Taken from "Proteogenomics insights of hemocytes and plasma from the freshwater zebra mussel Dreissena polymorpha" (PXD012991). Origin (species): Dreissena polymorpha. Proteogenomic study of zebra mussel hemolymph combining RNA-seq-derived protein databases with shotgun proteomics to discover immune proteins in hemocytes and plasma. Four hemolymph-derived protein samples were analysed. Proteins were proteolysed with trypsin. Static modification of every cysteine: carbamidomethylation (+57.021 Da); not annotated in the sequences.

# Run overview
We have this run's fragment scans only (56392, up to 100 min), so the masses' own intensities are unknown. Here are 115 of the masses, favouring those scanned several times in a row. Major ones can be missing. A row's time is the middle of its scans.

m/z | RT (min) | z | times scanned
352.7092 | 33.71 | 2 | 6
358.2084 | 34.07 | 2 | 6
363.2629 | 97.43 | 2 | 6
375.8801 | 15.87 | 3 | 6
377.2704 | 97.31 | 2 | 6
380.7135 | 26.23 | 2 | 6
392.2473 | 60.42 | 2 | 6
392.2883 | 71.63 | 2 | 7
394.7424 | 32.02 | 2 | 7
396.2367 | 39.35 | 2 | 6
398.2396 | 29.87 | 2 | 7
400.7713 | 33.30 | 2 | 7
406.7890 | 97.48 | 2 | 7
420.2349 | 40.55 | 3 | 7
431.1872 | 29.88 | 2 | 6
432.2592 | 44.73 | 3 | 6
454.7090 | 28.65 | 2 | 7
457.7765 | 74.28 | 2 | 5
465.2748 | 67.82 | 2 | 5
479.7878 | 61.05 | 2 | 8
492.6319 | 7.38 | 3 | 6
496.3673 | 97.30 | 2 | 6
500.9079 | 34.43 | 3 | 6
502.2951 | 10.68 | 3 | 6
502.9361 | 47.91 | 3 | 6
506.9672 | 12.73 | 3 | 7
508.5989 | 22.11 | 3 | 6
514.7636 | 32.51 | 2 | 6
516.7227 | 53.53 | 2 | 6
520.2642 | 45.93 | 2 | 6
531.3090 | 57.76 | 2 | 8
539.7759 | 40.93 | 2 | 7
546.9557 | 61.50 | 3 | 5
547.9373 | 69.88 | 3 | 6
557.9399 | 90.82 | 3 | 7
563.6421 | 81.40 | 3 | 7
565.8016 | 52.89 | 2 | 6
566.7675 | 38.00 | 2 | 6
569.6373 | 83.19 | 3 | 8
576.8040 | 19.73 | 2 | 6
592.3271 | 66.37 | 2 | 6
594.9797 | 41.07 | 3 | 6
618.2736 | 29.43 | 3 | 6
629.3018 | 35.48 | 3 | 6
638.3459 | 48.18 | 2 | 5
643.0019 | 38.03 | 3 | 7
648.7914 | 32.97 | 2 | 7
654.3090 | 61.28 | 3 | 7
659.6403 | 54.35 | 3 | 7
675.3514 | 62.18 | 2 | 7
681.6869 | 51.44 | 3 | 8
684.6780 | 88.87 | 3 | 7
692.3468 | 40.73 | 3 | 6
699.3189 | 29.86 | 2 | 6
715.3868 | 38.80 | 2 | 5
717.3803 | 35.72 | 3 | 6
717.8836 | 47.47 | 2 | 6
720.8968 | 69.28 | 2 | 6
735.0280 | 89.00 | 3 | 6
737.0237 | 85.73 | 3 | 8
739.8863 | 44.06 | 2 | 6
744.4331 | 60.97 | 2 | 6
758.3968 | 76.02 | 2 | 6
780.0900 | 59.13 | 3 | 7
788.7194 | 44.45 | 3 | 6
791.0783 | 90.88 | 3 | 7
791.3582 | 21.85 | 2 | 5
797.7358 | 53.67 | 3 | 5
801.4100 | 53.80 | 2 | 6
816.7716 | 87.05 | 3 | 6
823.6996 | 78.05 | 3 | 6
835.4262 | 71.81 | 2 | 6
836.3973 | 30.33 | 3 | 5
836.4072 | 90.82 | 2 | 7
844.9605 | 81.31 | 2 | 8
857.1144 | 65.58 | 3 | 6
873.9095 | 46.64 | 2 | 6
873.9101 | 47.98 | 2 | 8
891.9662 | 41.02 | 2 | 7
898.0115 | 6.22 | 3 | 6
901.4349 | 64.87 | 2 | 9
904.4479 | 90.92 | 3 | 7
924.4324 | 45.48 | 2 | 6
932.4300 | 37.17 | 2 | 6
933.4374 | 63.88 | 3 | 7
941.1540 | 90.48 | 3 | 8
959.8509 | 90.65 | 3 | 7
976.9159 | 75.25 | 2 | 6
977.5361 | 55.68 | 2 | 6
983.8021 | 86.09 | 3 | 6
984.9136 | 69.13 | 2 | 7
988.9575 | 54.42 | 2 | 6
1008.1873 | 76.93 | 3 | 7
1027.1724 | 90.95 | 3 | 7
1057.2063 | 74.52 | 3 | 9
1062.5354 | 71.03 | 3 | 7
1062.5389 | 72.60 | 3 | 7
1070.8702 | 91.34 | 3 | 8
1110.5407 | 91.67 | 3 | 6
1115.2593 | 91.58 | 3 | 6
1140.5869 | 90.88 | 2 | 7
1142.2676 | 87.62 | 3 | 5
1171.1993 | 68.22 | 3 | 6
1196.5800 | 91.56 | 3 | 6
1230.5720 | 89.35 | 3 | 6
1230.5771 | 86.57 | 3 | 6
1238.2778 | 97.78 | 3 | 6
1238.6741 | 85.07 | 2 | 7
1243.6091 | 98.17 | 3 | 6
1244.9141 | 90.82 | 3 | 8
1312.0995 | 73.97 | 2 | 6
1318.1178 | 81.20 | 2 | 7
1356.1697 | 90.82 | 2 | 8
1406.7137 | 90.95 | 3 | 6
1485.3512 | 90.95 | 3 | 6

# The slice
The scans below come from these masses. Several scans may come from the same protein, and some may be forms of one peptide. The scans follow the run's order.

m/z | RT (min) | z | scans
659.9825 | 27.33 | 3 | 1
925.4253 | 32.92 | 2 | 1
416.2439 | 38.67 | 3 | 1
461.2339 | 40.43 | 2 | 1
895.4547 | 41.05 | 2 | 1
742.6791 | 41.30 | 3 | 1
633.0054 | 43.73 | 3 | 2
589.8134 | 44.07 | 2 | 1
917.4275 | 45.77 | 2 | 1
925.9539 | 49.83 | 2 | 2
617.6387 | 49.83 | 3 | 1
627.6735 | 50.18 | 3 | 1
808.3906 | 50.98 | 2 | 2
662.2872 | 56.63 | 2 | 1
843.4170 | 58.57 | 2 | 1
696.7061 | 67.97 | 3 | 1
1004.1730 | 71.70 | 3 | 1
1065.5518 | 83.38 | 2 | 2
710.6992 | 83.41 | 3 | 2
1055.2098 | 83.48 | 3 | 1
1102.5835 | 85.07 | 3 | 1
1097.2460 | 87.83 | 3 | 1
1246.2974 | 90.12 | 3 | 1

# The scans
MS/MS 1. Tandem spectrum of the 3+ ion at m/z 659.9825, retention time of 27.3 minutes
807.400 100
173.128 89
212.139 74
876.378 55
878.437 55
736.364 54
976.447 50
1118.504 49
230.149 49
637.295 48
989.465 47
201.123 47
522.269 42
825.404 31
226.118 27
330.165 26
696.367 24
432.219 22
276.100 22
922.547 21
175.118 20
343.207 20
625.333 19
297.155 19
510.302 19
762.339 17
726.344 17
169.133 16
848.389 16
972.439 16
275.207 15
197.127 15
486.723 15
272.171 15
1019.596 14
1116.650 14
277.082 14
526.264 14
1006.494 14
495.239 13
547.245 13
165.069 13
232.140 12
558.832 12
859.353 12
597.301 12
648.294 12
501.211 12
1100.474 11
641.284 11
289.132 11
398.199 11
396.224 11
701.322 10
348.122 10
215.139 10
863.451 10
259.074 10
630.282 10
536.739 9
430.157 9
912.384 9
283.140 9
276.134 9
Ion assignments: 807.40 y_7, 878.44 y_8, 736.36 y_6, 637.30 y_5, 989.47 y_9-NH3, 522.27 y_4, 825.40 b_8, 696.37 b_7, 625.33 b_6, 297.16 internal PQA, 169.13 a_2, 972.44 b_9, 275.21 y_2, 197.13 b_2, 526.26 internal PQATQ, 1006.49 y_9, 495.24 y_9-NH3^2, 597.30 internal PQATQA, 398.20 internal PQAT, 396.22 b_4, 348.12 internal AEM[Oxidation]
What it could be:
1) VPQATQAEM[Oxidation]QAAVDSCKK: 0.99

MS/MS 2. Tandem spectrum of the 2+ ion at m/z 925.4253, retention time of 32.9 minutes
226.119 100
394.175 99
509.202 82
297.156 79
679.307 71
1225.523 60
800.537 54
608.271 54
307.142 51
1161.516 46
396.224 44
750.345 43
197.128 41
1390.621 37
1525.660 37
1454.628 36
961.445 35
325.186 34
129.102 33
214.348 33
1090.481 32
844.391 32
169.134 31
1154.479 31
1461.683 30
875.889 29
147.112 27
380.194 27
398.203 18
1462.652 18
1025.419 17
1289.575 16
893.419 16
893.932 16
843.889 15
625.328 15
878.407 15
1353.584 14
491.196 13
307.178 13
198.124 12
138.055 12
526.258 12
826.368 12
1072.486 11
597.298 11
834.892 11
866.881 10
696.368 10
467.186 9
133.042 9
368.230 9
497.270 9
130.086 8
Relative to scan 1, the neutral mass is about 128.09 Da lighter. Shared peaks include scan 1's b_2, b_4, b_6 and b_7. Shifted by that mass: scan 1's y_2 to 147.11 (y_1 here), y_4 to 394.18 (y_3 here), y_5 to 509.20 (y_4 here), y_6 to 608.27 (y_5 here), y_7 to 679.31 (y_6 here).
Ion assignments: 226.12 internal PQ, 394.18 y_3, 509.20 y_4, 297.16 internal PQA, 679.31 y_6, 1225.52 y_11, 608.27 y_5, 307.14 y_2, 1161.52 y_11-CH4SO, 396.22 b_4, 750.35 y_7, 197.13 b_2, 1390.62 y_13-CH4SO, 1525.66 y_14, 1454.63 y_13, 961.45 y_9-CH4SO, 325.19 b_3, 129.10 y_1-H2O, 1090.48 y_10-CH4SO, 169.13 a_2, 1154.48 y_10, 875.89 y_16^2, 147.11 y_1, 398.20 internal PQAT, 1289.58 y_12-CH4SO, 893.42 prec-CH4SO^2, 843.89 y_16-CH4SO^2, 625.33 b_6, 878.41 y_8, 1353.58 y_12, 491.20 y_4-H2O, 307.18 b_3-H2O, 198.12 internal PQ-CO, 526.26 internal PQATQ, 597.30 internal PQATQA, 866.88 y_16-H2O^2, 696.37 b_7, 133.04 Imm-C(cam), 368.23 a_4, 497.27 b_5, 130.09 y_1-NH3
What it could be:
1) VPQATQAEM[Oxidation]QAAVDSCK: 0.99

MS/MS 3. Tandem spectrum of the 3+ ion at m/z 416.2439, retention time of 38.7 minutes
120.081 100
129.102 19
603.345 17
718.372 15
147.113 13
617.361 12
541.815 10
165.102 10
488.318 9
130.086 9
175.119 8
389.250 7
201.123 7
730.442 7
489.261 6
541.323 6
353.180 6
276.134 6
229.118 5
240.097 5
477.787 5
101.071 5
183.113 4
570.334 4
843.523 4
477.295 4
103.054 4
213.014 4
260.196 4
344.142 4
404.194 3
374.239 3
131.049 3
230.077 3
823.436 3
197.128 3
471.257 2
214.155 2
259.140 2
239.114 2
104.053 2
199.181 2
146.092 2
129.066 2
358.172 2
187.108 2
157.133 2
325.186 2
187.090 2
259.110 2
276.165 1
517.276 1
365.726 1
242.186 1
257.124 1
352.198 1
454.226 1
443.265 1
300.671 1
Ion assignments: 120.08 Imm-F, 129.10 y_1-H2O, 147.11 y_1, 617.36 y_5, 541.82 y_9-NH3^2, 130.09 y_1-NH3, 730.44 y_6, 489.26 y_4, 541.32 y_9-H2O^2, 276.13 b_2, 477.79 y_8-NH3^2, 101.07 Imm-Q, 843.52 y_7, 477.30 y_8-H2O^2, 260.20 y_2, 404.19 b_3, 374.24 y_3, 230.08 internal DN, 471.26 y_4-H2O, 358.17 internal KDN, 259.11 b_2-NH3, 517.28 b_4, 365.73 y_6^2, 242.19 y_2-H2O, 257.12 internal QQ, 300.67 y_5-NH3^2
What it could be:
1) FQQLIKDNIK: 0.99

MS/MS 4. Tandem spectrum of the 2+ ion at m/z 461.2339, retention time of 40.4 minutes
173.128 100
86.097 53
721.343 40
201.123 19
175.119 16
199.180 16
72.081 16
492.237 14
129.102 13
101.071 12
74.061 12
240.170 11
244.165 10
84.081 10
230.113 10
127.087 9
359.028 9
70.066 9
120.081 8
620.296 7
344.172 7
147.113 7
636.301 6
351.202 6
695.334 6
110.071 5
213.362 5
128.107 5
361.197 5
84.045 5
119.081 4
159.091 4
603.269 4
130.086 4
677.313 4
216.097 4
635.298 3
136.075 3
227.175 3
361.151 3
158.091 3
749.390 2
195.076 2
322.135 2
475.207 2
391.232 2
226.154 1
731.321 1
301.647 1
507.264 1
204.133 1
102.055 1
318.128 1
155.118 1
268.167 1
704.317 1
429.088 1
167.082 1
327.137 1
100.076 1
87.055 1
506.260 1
Ion assignments: 173.13 a_2, 721.34 y_5, 201.12 b_2, 175.12 y_1, 72.08 Imm-V, 492.24 y_3, 101.07 Imm-Q, 74.06 a_1, 230.11 internal TQ, 620.30 y_4, 344.17 y_2-NH3, 361.20 y_2, 84.05 Imm-Q-NH3, 159.09 Imm-W, 603.27 y_4-NH3, 361.15 internal TQM, 158.09 y_1-NH3, 475.21 y_3-NH3, 318.13 internal MW, 704.32 y_5-NH3
What it could be:
1) TVTQMWR: 0.99

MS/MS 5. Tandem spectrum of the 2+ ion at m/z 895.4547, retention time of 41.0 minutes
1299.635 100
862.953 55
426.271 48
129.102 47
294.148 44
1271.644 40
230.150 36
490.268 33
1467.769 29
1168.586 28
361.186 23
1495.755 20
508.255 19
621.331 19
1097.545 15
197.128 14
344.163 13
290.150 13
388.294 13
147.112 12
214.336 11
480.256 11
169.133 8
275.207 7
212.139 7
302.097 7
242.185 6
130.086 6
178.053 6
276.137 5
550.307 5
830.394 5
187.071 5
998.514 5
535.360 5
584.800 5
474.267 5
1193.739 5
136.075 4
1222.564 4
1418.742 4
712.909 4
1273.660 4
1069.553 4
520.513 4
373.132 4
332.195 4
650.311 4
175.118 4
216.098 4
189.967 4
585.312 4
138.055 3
Ion assignments: 1299.64 b_13, 862.95 prec-CH4SO^2, 426.27 y_4-CH4SO, 129.10 y_1-H2O, 294.15 y_2, 1271.64 a_13, 230.15 y_2-CH4SO, 490.27 y_4, 1168.59 b_12, 1495.76 b_15, 1097.55 b_11, 344.16 internal PVM[Oxidation], 147.11 y_1, 480.26 y_9^2, 302.10 b_3, 130.09 y_1-NH3, 276.14 y_2-H2O, 830.39 b_8, 187.07 b_2, 584.80 b_12^2, 1069.55 a_11, 373.13 b_4, 650.31 b_13^2
What it could be:
1) GEDATVTRPAVAMPVM[Oxidation]K picked at isotope +1: 0.95

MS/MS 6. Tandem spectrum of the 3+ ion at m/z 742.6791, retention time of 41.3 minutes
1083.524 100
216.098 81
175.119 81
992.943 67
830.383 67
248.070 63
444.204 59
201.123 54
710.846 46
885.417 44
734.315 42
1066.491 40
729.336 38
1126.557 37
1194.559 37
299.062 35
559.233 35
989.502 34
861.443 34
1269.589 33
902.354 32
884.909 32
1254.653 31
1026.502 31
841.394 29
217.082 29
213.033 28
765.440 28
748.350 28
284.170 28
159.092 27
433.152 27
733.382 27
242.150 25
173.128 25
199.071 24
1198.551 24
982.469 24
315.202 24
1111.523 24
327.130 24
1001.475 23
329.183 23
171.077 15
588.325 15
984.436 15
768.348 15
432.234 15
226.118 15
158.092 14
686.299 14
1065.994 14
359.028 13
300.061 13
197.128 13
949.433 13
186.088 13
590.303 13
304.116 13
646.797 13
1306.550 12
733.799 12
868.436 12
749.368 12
Ion assignments: 1083.52 y_10, 992.94 y_18^2, 830.38 y_7, 444.20 y_3, 885.42 y_16^2 13C, 1066.49 y_10-NH3, 729.34 y_6, 1194.56 y_11-NH3, 559.23 y_4, 884.91 y_16^2, 1026.50 y_9, 841.39 y_15^2, 284.17 y_2, 242.15 b_3, 329.18 b_4, 984.44 y_18-NH3^2, 949.43 y_17^2, 304.12 internal SES
What it could be:
1) AGISESFEGHQGPVTGIDCHK: 0.99

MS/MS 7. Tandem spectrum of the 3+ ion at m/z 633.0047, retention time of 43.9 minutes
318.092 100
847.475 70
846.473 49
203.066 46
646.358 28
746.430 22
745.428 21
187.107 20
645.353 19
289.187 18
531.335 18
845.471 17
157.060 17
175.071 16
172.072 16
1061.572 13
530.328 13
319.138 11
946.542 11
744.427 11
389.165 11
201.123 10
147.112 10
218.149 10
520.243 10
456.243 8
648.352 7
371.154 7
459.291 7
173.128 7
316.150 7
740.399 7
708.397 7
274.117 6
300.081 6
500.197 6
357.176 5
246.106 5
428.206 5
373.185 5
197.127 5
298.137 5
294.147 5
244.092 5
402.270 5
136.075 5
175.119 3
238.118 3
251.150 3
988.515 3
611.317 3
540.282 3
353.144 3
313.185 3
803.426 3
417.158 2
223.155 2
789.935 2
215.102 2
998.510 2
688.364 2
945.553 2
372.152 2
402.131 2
Ion assignments: 172.07 b_2, 319.14 b_3, 147.11 y_1, 520.24 y_4, 456.24 y_4-CH4SO, 740.40 y_13^2, 294.15 y_2, 789.94 y_14^2, 998.51 y_8
What it could be:
1) GNFVGPTILHNVKPEM[Oxidation]K: 0.90

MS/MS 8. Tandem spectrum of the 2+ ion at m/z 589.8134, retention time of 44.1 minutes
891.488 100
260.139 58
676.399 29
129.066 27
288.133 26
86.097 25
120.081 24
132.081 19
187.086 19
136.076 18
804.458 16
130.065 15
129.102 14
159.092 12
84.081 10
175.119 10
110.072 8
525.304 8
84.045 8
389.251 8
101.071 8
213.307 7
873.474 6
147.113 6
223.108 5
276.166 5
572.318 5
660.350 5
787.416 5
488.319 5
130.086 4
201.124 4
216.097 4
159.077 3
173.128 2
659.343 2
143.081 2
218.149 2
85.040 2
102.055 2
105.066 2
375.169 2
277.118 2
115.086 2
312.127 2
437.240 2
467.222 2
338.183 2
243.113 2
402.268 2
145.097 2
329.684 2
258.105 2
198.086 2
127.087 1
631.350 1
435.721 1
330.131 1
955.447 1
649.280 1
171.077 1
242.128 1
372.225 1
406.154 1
Ion assignments: 891.49 y_8, 260.14 a_2, 676.40 y_6, 288.13 b_2, 86.10 Imm-L/I, 804.46 y_7, 159.09 Imm-W, 175.12 y_1, 84.05 Imm-Q-NH3, 389.25 y_3, 101.07 Imm-Q, 873.47 y_8-H2O, 276.17 y_2, 488.32 y_4, 201.12 internal TV, 216.10 internal SQ, 173.13 internal TV-CO, 375.17 b_3, 437.24 y_8-H2O^2, 198.09 internal SQ-H2O, 372.23 y_3-NH3
What it could be:
1) TWSQSTVLTR: 0.99

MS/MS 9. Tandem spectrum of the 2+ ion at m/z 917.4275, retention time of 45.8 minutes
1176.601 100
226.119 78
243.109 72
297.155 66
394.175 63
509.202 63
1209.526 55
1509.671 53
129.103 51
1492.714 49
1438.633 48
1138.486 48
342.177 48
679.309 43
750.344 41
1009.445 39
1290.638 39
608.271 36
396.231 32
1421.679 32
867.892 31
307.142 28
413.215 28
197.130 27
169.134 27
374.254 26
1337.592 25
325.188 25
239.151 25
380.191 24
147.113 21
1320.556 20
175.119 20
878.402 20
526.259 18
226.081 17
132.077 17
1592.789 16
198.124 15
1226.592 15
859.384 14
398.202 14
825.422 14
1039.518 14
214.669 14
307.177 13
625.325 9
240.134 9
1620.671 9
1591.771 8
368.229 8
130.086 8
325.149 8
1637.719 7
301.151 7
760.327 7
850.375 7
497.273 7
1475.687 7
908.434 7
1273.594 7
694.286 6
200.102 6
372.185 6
Against scan 2, the neutral mass is about 16.00 Da lighter. The peaks in common include that scan's y_1, y_2, y_3, y_4, y_5, y_6, y_7 and y_8. Moved by the same mass: that scan's y_10 to 1138.49, y_11 to 1209.53, y_12 to 1337.59, y_13 to 1438.63, y_14 to 1509.67.
Ion assignments: 226.12 internal PQ, 297.16 internal PQA, 394.18 y_3, 509.20 y_4, 1209.53 y_11, 1509.67 y_14, 129.10 y_1-H2O, 1438.63 y_13, 1138.49 y_10, 679.31 y_6, 750.34 y_7, 1009.45 y_9, 608.27 y_5, 396.23 b_4, 867.89 y_16^2, 307.14 y_2, 197.13 b_2, 169.13 a_2, 1337.59 y_12, 325.19 b_3, 147.11 y_1, 1320.56 y_12-NH3, 878.40 y_8, 526.26 internal PQATQ, 198.12 internal PQ-CO, 1226.59 b_12, 859.38 y_16-NH3^2, 398.20 internal PQAT, 825.42 b_8, 307.18 b_3-H2O, 625.33 b_6, 368.23 a_4, 130.09 y_1-NH3, 1637.72 y_15, 301.15 internal QAT, 497.27 b_5, 908.43 prec-H2O^2, 200.10 internal QA, 372.19 internal ATQA
What it could be:
1) VPQATQAEMQAAVDSCK: 0.99

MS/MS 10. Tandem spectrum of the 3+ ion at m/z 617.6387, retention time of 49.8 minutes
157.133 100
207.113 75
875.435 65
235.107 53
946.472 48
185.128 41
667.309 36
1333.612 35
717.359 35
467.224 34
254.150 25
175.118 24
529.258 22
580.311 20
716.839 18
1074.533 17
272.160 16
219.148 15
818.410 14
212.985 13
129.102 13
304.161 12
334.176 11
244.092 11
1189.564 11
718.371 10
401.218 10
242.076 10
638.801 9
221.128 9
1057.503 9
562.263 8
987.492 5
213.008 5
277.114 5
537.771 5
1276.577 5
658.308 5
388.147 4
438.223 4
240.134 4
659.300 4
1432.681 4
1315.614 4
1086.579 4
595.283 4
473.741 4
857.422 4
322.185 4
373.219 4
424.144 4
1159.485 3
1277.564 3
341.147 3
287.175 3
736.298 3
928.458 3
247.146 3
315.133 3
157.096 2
Ion assignments: 157.13 a_2, 207.11 internal SF-CO, 875.44 y_7, 235.11 internal SF, 946.47 y_8, 185.13 b_2, 667.31 y_12^2, 1333.61 y_12, 717.36 y_5, 467.22 y_3, 254.15 b_3-H2O, 175.12 y_1, 529.26 y_9-NH3^2, 580.31 y_4, 716.84 y_13^2, 1074.53 y_9, 272.16 b_3, 219.15 internal FV-CO, 818.41 y_6, 129.10 internal VG-CO, 304.16 y_2, 334.18 internal SFV, 244.09 internal DQ, 1189.56 y_10, 401.22 b_4-H2O, 638.80 y_11^2, 1057.50 y_9-NH3, 537.77 y_9^2, 1276.58 y_11, 658.31 y_12-H2O^2, 388.15 internal GSDQ, 438.22 y_7^2, 1432.68 y_13, 1315.61 y_12-H2O, 595.28 y_10^2, 473.74 y_8^2, 857.42 y_7-H2O, 928.46 y_8-H2O, 247.15 internal FV, 157.10 internal VG
What it could be:
1) AISFVGSDQAGTHIYER: 0.99

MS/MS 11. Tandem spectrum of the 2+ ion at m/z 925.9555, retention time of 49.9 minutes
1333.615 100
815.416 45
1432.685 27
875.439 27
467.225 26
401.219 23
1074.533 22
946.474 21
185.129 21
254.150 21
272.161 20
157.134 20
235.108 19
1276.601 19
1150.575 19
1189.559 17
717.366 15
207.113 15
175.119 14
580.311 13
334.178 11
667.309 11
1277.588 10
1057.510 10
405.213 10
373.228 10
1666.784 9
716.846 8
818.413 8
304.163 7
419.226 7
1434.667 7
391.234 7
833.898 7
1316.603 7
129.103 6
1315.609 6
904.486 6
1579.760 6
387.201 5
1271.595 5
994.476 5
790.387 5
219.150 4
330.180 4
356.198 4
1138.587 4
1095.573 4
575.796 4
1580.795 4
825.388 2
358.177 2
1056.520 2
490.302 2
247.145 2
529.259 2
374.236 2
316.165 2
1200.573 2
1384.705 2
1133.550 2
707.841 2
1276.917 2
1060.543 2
The same neutral mass as scan 10, at another charge and at about the same time. Shared peaks include that scan's y_8, y_9, y_10, y_11, y_12, y_12^2, y_13 and y_13^2.
Ion assignments: 1333.62 y_12, 1432.69 y_13, 875.44 y_7, 467.23 y_3, 401.22 b_4-H2O, 1074.53 y_9, 946.47 y_8, 185.13 b_2, 254.15 b_3-H2O, 272.16 b_3, 157.13 a_2, 235.11 internal SF, 1276.60 y_11, 1189.56 y_10, 717.37 y_5, 207.11 internal SF-CO, 175.12 y_1, 580.31 y_4, 334.18 internal SFV, 667.31 y_12^2, 1057.51 y_9-NH3, 1666.78 y_15, 716.85 y_13^2, 818.41 y_6, 304.16 y_2, 419.23 b_4, 391.23 a_4, 833.90 y_15^2, 1316.60 y_12-NH3, 1315.61 y_12-H2O, 1579.76 y_14, 1271.60 b_13, 790.39 y_14^2, 219.15 internal FV-CO, 825.39 y_15-NH3^2, 1056.52 y_9-H2O, 247.15 internal FV, 529.26 y_9-NH3^2, 316.17 internal SFV-H2O, 1384.71 b_14, 707.84 y_13-H2O^2
What it could be:
1) AISFVGSDQAGTHIYER: 0.99

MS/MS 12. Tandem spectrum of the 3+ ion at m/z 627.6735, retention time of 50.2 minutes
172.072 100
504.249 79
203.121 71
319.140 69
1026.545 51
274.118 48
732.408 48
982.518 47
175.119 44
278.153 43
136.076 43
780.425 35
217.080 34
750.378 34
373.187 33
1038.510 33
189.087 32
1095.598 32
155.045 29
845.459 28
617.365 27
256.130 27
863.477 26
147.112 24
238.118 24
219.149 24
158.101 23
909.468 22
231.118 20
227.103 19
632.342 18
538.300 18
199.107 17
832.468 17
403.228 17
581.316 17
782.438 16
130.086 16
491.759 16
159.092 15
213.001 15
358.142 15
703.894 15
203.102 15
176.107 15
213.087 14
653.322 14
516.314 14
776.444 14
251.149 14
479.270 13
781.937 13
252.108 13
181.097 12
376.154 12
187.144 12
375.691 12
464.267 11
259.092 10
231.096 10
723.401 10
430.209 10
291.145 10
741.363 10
Compared with scan 7, the neutral mass is about 15.99 Da lighter. Shared peaks include that scan's b_2, b_3 and y_1. Moved by the same mass, divided by the ion's charge: scan 7's y_2 to 278.15, y_4 to 504.25, y_8 to 982.52, y_13^2 to 732.41, y_14^2 to 781.94.
Ion assignments: 172.07 b_2, 504.25 y_4, 319.14 b_3, 732.41 y_13^2, 982.52 y_8, 278.15 y_2, 1095.60 y_9, 155.05 b_2-NH3, 845.46 y_7, 256.13 internal GPT, 147.11 y_1, 238.12 internal GPT-H2O, 632.34 y_5, 782.44 y_14^2 13C, 130.09 y_1-NH3, 491.76 y_8^2, 358.14 internal PEM, 703.89 y_12^2, 479.27 internal HNVK, 781.94 y_14^2, 723.40 y_13-H2O^2, 291.15 a_3
What it could be:
1) GNFVGPTILHNVKPEMK: 0.99

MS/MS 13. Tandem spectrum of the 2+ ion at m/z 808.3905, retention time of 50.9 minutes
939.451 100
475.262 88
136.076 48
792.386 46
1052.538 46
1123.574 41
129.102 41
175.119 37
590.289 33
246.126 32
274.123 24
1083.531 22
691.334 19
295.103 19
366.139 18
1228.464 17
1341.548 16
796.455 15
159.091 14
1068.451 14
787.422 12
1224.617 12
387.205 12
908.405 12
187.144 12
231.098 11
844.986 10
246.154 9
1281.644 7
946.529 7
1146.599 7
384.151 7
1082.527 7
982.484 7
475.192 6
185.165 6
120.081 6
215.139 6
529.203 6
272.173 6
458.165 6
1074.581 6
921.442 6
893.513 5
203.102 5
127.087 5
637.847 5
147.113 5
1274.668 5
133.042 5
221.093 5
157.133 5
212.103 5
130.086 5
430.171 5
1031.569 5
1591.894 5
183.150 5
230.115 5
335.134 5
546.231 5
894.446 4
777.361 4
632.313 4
Ion assignments: 939.45 y_9, 475.26 y_5, 136.08 Imm-Y, 792.39 y_8, 1052.54 y_10, 1123.57 y_11, 175.12 y_1, 590.29 y_6, 691.33 y_7, 1224.62 y_12, 908.41 b_9-NH3, 246.15 y_2, 1281.64 y_13, 475.19 b_5-H2O, 120.08 Imm-F, 921.44 y_9-H2O, 203.10 internal TT, 221.09 b_2, 212.10 internal GTA-H2O, 230.12 internal GTA, 335.13 b_3, 546.23 b_6-H2O, 632.31 y_13-H2O^2
What it could be:
1) YGNGTAIFTTN[Deamidated]GATAR: 0.99

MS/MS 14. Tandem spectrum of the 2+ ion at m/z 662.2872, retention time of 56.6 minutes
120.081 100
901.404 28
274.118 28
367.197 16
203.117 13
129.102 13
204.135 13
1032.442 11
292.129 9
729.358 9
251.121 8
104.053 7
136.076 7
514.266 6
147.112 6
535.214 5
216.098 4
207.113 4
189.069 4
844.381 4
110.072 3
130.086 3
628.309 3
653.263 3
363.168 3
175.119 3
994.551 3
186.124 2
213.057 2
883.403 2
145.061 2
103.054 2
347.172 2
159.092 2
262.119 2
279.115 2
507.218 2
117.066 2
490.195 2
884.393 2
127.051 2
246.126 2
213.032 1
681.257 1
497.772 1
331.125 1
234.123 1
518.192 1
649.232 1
Ion assignments: 120.08 Imm-F, 901.40 y_8, 274.12 b_3-H2O, 367.20 y_3, 129.10 y_1-H2O, 204.14 y_2, 1032.44 y_9, 292.13 b_3, 729.36 y_6, 251.12 internal FM-CO, 104.05 Imm-M, 136.08 Imm-Y, 514.27 y_4, 147.11 y_1, 216.10 internal TN, 189.07 internal MG, 844.38 y_7, 130.09 y_1-NH3, 628.31 y_5, 363.17 internal TNF, 186.12 y_2-H2O, 145.06 b_2, 262.12 internal NF, 279.12 internal FM, 117.07 a_2, 127.05 b_2-H2O, 331.13 internal DTN, 234.12 internal NF-CO
What it could be:
1) GSFMGDTNFYGK: 0.99

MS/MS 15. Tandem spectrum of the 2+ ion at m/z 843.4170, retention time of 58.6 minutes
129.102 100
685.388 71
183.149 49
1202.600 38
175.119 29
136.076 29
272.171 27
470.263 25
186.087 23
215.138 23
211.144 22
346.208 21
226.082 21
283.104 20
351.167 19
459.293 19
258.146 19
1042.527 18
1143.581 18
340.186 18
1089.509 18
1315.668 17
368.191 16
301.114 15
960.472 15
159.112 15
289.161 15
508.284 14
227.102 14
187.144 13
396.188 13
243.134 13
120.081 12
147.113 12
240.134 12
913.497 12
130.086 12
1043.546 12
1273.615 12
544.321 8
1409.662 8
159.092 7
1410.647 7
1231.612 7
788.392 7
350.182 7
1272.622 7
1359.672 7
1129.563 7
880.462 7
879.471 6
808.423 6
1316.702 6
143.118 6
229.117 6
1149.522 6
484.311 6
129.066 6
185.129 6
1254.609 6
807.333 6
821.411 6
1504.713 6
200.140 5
Ion assignments: 129.10 y_1-H2O, 685.39 y_6, 346.21 y_3, 226.08 b_2-H2O, 283.10 b_3-H2O, 459.29 y_4, 258.15 y_2-NH3, 1143.58 y_10, 340.19 internal IPE, 301.11 b_3, 396.19 b_4-H2O, 147.11 y_1, 913.50 y_8, 130.09 y_1-NH3, 1272.62 y_11, 1254.61 y_11-H2O
What it could be:
1) ENGLETEDIPEIAQK: 0.99

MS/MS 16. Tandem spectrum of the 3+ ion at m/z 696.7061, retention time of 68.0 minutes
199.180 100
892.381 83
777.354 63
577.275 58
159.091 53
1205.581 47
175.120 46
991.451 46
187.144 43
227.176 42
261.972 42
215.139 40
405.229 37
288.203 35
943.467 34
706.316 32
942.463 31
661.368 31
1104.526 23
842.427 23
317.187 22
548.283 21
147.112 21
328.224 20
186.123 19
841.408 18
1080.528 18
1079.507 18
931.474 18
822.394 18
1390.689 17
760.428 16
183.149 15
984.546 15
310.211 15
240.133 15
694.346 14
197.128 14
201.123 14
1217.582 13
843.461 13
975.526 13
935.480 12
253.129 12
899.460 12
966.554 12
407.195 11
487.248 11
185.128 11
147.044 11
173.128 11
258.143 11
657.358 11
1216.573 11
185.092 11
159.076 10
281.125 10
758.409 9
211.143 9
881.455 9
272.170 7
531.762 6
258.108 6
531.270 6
Ion assignments: 199.18 a_2, 892.38 y_8, 777.35 y_7, 577.28 y_5, 1205.58 y_11, 175.12 y_1, 991.45 y_9, 187.14 internal IT-CO, 227.18 b_2, 215.14 internal IT, 405.23 y_3, 706.32 y_6, 1104.53 y_10, 328.22 b_3, 186.12 internal GK, 931.47 y_17^2, 1390.69 y_13, 310.21 b_3-H2O, 197.13 internal IT-H2O, 966.55 b_9-H2O, 258.11 internal EQ
What it could be:
1) LITLEQGKTLVDAEGDVMR: 0.99

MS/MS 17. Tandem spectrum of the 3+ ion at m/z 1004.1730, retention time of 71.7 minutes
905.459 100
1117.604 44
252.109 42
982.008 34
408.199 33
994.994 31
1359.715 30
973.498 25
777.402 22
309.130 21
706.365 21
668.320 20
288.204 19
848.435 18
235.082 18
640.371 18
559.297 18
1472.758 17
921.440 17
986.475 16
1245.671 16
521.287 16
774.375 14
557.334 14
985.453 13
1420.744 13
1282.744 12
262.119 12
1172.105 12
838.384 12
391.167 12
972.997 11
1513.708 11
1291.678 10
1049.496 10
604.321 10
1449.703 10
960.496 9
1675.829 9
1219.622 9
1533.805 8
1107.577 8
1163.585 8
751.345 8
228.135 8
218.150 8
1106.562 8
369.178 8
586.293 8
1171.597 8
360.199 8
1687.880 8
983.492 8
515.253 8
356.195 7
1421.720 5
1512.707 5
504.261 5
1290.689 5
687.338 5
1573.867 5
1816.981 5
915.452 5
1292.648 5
Ion assignments: 905.46 y_10, 1117.60 y_12, 252.11 b_2, 408.20 b_4, 1359.72 y_14, 777.40 y_8, 309.13 b_3, 706.37 y_7, 668.32 b_6, 848.44 y_9, 235.08 b_2-NH3, 559.30 y_6, 1245.67 y_13, 521.29 b_5, 1172.11 y_23^2 13C, 604.32 b_6-CH4SO, 228.14 internal LN, 1171.60 y_23^2, 360.20 y_3, 1687.88 y_17, 356.20 internal LNQ, 504.26 b_5-NH3, 1292.65 y_25-H2O^2
What it could be:
1) NHGVIM[Oxidation]PDANKENTLNQLVGAAFGAAGQR picked at isotope +1: 0.98

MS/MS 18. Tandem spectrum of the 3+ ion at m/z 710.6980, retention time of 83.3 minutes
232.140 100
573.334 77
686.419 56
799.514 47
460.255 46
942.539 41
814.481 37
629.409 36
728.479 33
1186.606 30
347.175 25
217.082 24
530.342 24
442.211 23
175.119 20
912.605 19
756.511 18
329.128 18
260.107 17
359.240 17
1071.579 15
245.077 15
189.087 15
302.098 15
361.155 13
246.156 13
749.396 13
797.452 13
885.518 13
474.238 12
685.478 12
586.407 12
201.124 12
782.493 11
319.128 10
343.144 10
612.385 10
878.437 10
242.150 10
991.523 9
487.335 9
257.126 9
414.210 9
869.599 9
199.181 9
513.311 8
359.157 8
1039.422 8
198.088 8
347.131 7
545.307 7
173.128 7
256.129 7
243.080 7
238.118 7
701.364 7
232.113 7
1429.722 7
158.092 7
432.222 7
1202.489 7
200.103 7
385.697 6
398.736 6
Ion assignments: 232.14 y_2, 573.33 y_5, 686.42 y_6, 460.26 y_4, 942.54 y_9, 814.48 y_7, 1186.61 y_11, 217.08 internal DE-CO, 442.21 b_4-H2O, 175.12 y_1, 329.13 b_3-H2O, 260.11 b_2, 1071.58 y_10, 245.08 internal DE, 302.10 internal DEG, 361.16 internal CSL, 797.45 y_7-NH3, 885.52 y_8, 474.24 internal CSLI, 201.12 internal SL, 343.14 internal CSL-H2O, 242.15 internal IQ, 257.13 internal GAQ, 359.16 internal SGVD, 173.13 internal SL-CO, 701.36 b_6, 232.11 a_2, 1429.72 y_14, 158.09 y_1-NH3, 200.10 internal AQ, 398.74 y_7-H2O^2
What it could be:
1) VCSLIQSGVDEGAQLLLDGR: 0.99

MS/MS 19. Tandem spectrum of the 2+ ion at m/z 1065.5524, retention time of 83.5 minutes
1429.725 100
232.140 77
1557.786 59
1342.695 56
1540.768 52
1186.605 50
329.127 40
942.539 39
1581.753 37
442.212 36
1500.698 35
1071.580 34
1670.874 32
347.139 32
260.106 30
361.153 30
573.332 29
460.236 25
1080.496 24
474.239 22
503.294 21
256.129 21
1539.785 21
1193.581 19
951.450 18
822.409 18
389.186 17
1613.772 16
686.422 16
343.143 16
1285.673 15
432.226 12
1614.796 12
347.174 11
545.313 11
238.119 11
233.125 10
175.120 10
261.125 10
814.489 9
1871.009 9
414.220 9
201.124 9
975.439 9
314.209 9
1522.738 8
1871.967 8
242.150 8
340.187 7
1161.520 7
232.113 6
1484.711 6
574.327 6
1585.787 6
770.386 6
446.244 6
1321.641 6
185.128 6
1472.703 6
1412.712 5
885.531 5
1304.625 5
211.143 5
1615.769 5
Same neutral mass as scan 18, in a different charge state and at about the same time. Recurring here: that scan's y_5, y_6, y_7, y_8, y_9, y_10, y_11 and y_14.
Ion assignments: 1429.73 y_14, 232.14 y_2, 1342.70 y_13, 1540.77 y_15-NH3, 1186.61 y_11, 329.13 b_3-H2O, 942.54 y_9, 442.21 b_4-H2O, 1071.58 y_10, 347.14 b_3, 260.11 b_2, 361.15 internal CSL, 573.33 y_5, 474.24 internal CSLI, 1539.79 y_15-H2O, 686.42 y_6, 343.14 internal CSL-H2O, 1285.67 y_12, 175.12 y_1, 814.49 y_7, 1871.01 y_18, 201.12 internal SL, 314.21 internal SLI, 242.15 internal IQ, 232.11 a_2, 770.39 b_7-H2O, 1412.71 y_14-NH3, 885.53 y_8
What it could be:
1) VCSLIQSGVDEGAQLLLDGR: 0.99

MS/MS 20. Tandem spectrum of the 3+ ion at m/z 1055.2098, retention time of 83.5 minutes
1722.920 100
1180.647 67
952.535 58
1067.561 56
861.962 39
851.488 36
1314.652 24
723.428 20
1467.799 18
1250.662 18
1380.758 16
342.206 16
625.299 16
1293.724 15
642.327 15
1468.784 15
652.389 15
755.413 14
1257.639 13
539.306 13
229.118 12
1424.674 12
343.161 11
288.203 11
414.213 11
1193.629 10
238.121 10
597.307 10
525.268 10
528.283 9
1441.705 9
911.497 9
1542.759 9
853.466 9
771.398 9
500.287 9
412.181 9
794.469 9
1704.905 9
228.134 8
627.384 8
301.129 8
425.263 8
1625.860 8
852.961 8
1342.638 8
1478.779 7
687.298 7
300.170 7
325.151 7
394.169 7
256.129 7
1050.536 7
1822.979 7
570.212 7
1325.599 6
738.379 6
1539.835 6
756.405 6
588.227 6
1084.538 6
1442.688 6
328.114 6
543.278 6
Ion assignments: 1722.92 y_17, 1180.65 y_11, 952.54 y_9, 1067.56 y_10, 861.96 y_17^2, 851.49 y_8, 723.43 y_6, 1467.80 y_14, 1380.76 y_13, 342.21 b_3, 625.30 b_5-NH3, 1293.72 y_12, 642.33 b_5, 652.39 y_5, 755.41 b_6, 539.31 y_4, 229.12 b_2, 1424.67 b_12-NH3, 343.16 internal PSAS, 288.20 y_2, 414.21 internal LWN, 238.12 internal PSA-H2O, 528.28 b_4, 1441.71 b_12, 911.50 y_18^2, 853.47 y_17-H2O^2 13C, 500.29 a_4, 794.47 y_7, 1704.91 y_17-H2O, 228.13 internal NL, 301.13 internal WN, 425.26 y_3, 1625.86 y_16, 852.96 y_17-H2O^2, 1342.64 b_11, 300.17 internal LW, 256.13 internal PSA, 1050.54 y_10-NH3, 1325.60 b_11-NH3, 738.38 b_6-NH3, 543.28 internal PSASSI
What it could be:
1) LDLWNLNQDTEVPSASSILDTGAALNHLR: 0.99

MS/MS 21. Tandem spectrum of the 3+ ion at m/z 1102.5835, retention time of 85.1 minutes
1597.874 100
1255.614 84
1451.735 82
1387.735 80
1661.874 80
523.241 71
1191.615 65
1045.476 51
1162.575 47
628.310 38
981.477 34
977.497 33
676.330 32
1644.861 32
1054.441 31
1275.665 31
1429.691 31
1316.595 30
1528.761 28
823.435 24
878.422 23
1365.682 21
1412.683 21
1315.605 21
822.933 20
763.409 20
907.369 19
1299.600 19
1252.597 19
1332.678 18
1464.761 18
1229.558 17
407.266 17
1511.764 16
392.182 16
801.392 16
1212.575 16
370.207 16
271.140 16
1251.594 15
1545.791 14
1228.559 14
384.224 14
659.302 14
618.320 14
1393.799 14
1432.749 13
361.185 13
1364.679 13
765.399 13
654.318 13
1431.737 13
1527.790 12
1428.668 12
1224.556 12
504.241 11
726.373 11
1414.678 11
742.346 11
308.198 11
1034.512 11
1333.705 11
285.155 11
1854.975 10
Ion assignments: 1597.87 y_15-CH4SO, 1255.61 y_11, 1451.74 y_13, 1387.74 y_13-CH4SO, 1661.87 y_15, 523.24 y_9^2, 1191.62 y_11-CH4SO, 1045.48 y_9, 1162.58 b_10, 628.31 y_11^2, 981.48 y_9-CH4SO, 977.50 b_8, 1644.86 b_15, 1275.67 b_11, 1528.76 b_14-NH3, 823.44 b_15^2 13C, 878.42 b_7, 822.93 b_15^2, 1332.68 b_12, 407.27 internal VPIP, 801.39 y_7, 370.21 internal GVNV, 271.14 internal GVN, 1545.79 b_14, 384.22 internal IGVN, 1432.75 b_13 13C, 654.32 y_6, 1431.74 b_13, 1527.79 b_14-H2O, 504.24 b_4-NH3, 726.37 y_13^2, 308.20 internal PIP, 1034.51 b_9, 285.16 internal VGQ
What it could be:
1) KYTQEIDVGQIGVNVPIPVPLPM[Oxidation]FSFTGSR: 0.99
Likely co-fragmented peptide: DLYANVVLSGGTTM[Oxidation]FSGIADR (2+, m/z 1102.04): 361.19 y_3, 392.18 b_3, 618.32 y_6, 676.33 b_6, 1228.56 y_12

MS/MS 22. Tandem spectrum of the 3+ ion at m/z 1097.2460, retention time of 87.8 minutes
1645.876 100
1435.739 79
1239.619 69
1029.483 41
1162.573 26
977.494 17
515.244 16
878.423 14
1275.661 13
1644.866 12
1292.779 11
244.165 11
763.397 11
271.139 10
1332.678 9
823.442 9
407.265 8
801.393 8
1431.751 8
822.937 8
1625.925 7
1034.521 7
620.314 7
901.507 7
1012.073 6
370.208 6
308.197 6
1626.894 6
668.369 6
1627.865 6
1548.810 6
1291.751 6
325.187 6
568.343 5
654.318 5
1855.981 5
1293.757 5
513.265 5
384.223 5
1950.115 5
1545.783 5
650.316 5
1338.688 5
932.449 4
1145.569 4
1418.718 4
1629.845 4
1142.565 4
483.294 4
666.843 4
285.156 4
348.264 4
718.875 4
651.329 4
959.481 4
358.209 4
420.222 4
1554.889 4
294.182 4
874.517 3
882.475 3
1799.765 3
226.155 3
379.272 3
Relative to scan 21, this peptide measures about 16.01 Da lighter. The peaks in common include that scan's b_11, b_12, b_13, b_14, b_15, b_15^2, y_6 and y_7. Moved by the same mass, divided by the ion's charge: that scan's y_9 to 1029.48, y_9^2 to 515.24, y_11 to 1239.62, y_11^2 to 620.31, y_13 to 1435.74.
Ion assignments: 1645.88 y_15, 1435.74 y_13, 1239.62 y_11, 1029.48 y_9, 1162.57 b_10, 977.49 b_8, 515.24 y_9^2, 878.42 b_7, 1275.66 b_11, 1644.87 b_15, 763.40 b_6, 271.14 internal GVN, 1332.68 b_12, 823.44 y_15^2, 407.27 internal VPIP, 801.39 y_7, 1431.75 b_13, 822.94 b_15^2, 1034.52 b_9, 620.31 y_11^2, 370.21 internal GVNV, 308.20 internal PIP, 1627.87 y_15-H2O, 1548.81 y_14, 654.32 y_6, 384.22 internal IGVN, 1545.78 b_14, 650.32 b_5, 1338.69 y_12, 1418.72 y_13-NH3, 1142.57 y_10, 666.84 b_12^2, 285.16 internal VGQ, 959.48 b_8-H2O, 420.22 y_4, 294.18 internal PVP
What it could be:
1) KYTQEIDVGQIGVNVPIPVPLPMFSFTGSR: 0.99

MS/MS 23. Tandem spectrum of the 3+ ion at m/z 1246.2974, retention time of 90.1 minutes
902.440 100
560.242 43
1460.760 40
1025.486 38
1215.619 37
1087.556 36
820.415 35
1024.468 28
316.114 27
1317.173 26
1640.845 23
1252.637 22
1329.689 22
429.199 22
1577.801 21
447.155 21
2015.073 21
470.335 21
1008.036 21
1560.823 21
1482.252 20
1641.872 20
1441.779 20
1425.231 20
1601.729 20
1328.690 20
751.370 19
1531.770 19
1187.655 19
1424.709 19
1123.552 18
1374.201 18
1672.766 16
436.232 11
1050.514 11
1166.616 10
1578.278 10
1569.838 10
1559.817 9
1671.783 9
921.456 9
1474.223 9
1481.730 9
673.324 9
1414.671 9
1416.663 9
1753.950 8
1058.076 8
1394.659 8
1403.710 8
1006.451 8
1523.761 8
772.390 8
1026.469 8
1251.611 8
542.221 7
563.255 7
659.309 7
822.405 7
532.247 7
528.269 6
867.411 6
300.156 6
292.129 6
Ion assignments: 902.44 y_7, 560.24 b_5, 1215.62 y_10, 1087.56 y_9, 316.11 internal AED, 1252.64 y_23^2, 1329.69 y_11 13C, 429.20 internal AEDI, 1577.80 b_31-H2O^2, 447.16 internal MAED, 2015.07 y_18, 1008.04 y_18^2, 1482.25 y_28^2, 1441.78 y_12, 1328.69 y_11, 1531.77 y_29^2, 1424.71 y_27^2, 1374.20 y_26^2, 1166.62 y_21^2, 1578.28 b_31-NH3^2, 1569.84 y_13, 673.32 b_6, 1753.95 y_15, 772.39 b_7, 542.22 b_5-H2O, 563.26 y_4
What it could be:
1) IMAEDIVDTN[Deamidated]GAGDAFVGGFLAQLIQGKPLEECVR picked at isotope +2: 0.85
2) something else: 0.15

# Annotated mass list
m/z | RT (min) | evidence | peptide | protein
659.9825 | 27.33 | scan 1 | VPQATQAEM[Oxidation]QAAVDSCKK | methylmalonate-semialdehyde dehydrogenase (CoA acylating) (A0A9D4L5R8)
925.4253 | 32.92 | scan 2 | VPQATQAEM[Oxidation]QAAVDSCK | methylmalonate-semialdehyde dehydrogenase (CoA acylating) (A0A9D4L5R8)
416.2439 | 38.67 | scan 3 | FQQLIKDNIK | methylmalonate-semialdehyde dehydrogenase (CoA acylating) (A0A9D4L5R8)
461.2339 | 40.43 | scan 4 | TVTQMWR | methylmalonate-semialdehyde dehydrogenase (CoA acylating) (A0A9D4L5R8)
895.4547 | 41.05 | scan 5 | GEDATVTRPAVAMPVM[Oxidation]K picked at isotope +1 | methylmalonate-semialdehyde dehydrogenase (CoA acylating) (A0A9D4L5R8)
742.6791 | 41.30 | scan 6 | AGISESFEGHQGPVTGIDCHK | Cytoplasmic dynein 1 intermediate chain 2 (A0A9D4RI41)
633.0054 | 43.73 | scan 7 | GNFVGPTILHNVKPEM[Oxidation]K | methylmalonate-semialdehyde dehydrogenase (CoA acylating) (A0A9D4L5R8)
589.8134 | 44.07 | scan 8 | TWSQSTVLTR | methylmalonate-semialdehyde dehydrogenase (CoA acylating) (A0A9D4L5R8)
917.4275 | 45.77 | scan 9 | VPQATQAEMQAAVDSCK | methylmalonate-semialdehyde dehydrogenase (CoA acylating) (A0A9D4L5R8)
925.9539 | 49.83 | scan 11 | AISFVGSDQAGTHIYER | methylmalonate-semialdehyde dehydrogenase (CoA acylating) (A0A9D4L5R8)
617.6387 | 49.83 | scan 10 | AISFVGSDQAGTHIYER | methylmalonate-semialdehyde dehydrogenase (CoA acylating) (A0A9D4L5R8)
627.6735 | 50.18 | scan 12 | GNFVGPTILHNVKPEMK | methylmalonate-semialdehyde dehydrogenase (CoA acylating) (A0A9D4L5R8)
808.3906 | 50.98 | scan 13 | YGNGTAIFTTN[Deamidated]GATAR | methylmalonate-semialdehyde dehydrogenase (CoA acylating) (A0A9D4L5R8)
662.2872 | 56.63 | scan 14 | GSFMGDTNFYGK | methylmalonate-semialdehyde dehydrogenase (CoA acylating) (A0A9D4L5R8)
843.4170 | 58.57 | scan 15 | ENGLETEDIPEIAQK | Adenosine kinase (A0A9D4LPI6)
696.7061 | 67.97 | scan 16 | LITLEQGKTLVDAEGDVMR | methylmalonate-semialdehyde dehydrogenase (CoA acylating) (A0A9D4L5R8)
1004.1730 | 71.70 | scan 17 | NHGVIM[Oxidation]PDANKENTLNQLVGAAFGAAGQR picked at isotope +1 | methylmalonate-semialdehyde dehydrogenase (CoA acylating) (A0A9D4L5R8)
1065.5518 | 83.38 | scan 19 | VCSLIQSGVDEGAQLLLDGR | methylmalonate-semialdehyde dehydrogenase (CoA acylating) (A0A9D4L5R8)
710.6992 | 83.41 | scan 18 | VCSLIQSGVDEGAQLLLDGR | methylmalonate-semialdehyde dehydrogenase (CoA acylating) (A0A9D4L5R8)
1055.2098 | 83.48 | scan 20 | LDLWNLNQDTEVPSASSILDTGAALNHLR | Cytoplasmic dynein 1 intermediate chain 2 (A0A9D4RI41)
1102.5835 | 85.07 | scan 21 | KYTQEIDVGQIGVNVPIPVPLPM[Oxidation]FSFTGSR | methylmalonate-semialdehyde dehydrogenase (CoA acylating) (A0A9D4L5R8)
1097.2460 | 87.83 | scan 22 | KYTQEIDVGQIGVNVPIPVPLPMFSFTGSR | methylmalonate-semialdehyde dehydrogenase (CoA acylating) (A0A9D4L5R8)
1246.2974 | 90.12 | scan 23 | IMAEDIVDTN[Deamidated]GAGDAFVGGFLAQLIQGKPLEECVR picked at isotope +2 | Adenosine kinase (A0A9D4LPI6)

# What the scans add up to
- Scans 1, 2, 3, 4, 5, 7, 8, 9, 10, 11, 12, 13, 14, 16, 17, 18, 19, 21 and 22: 14 peptides of methylmalonate-semialdehyde dehydrogenase (CoA acylating) (DPMN_094828, A0A9D4L5R8). These scans cover residues 59-76, 80-89, 96-105, 110-128, 244-260, 276-304, 355-374, 384-400, 431-488 and 499-522 of its 522 residues.
- Scans 6 and 20: 2 peptides of Cytoplasmic dynein 1 intermediate chain 2 (DPMN_031507, A0A9D4RI41). These scans cover residues 313-333 and 396-424 of its 489 residues.
- Scans 15 and 23: 2 peptides of Adenosine kinase (DPMN_025566, A0A9D4LPI6). These scans cover residues 258-272 and 312-346 of its 370 residues.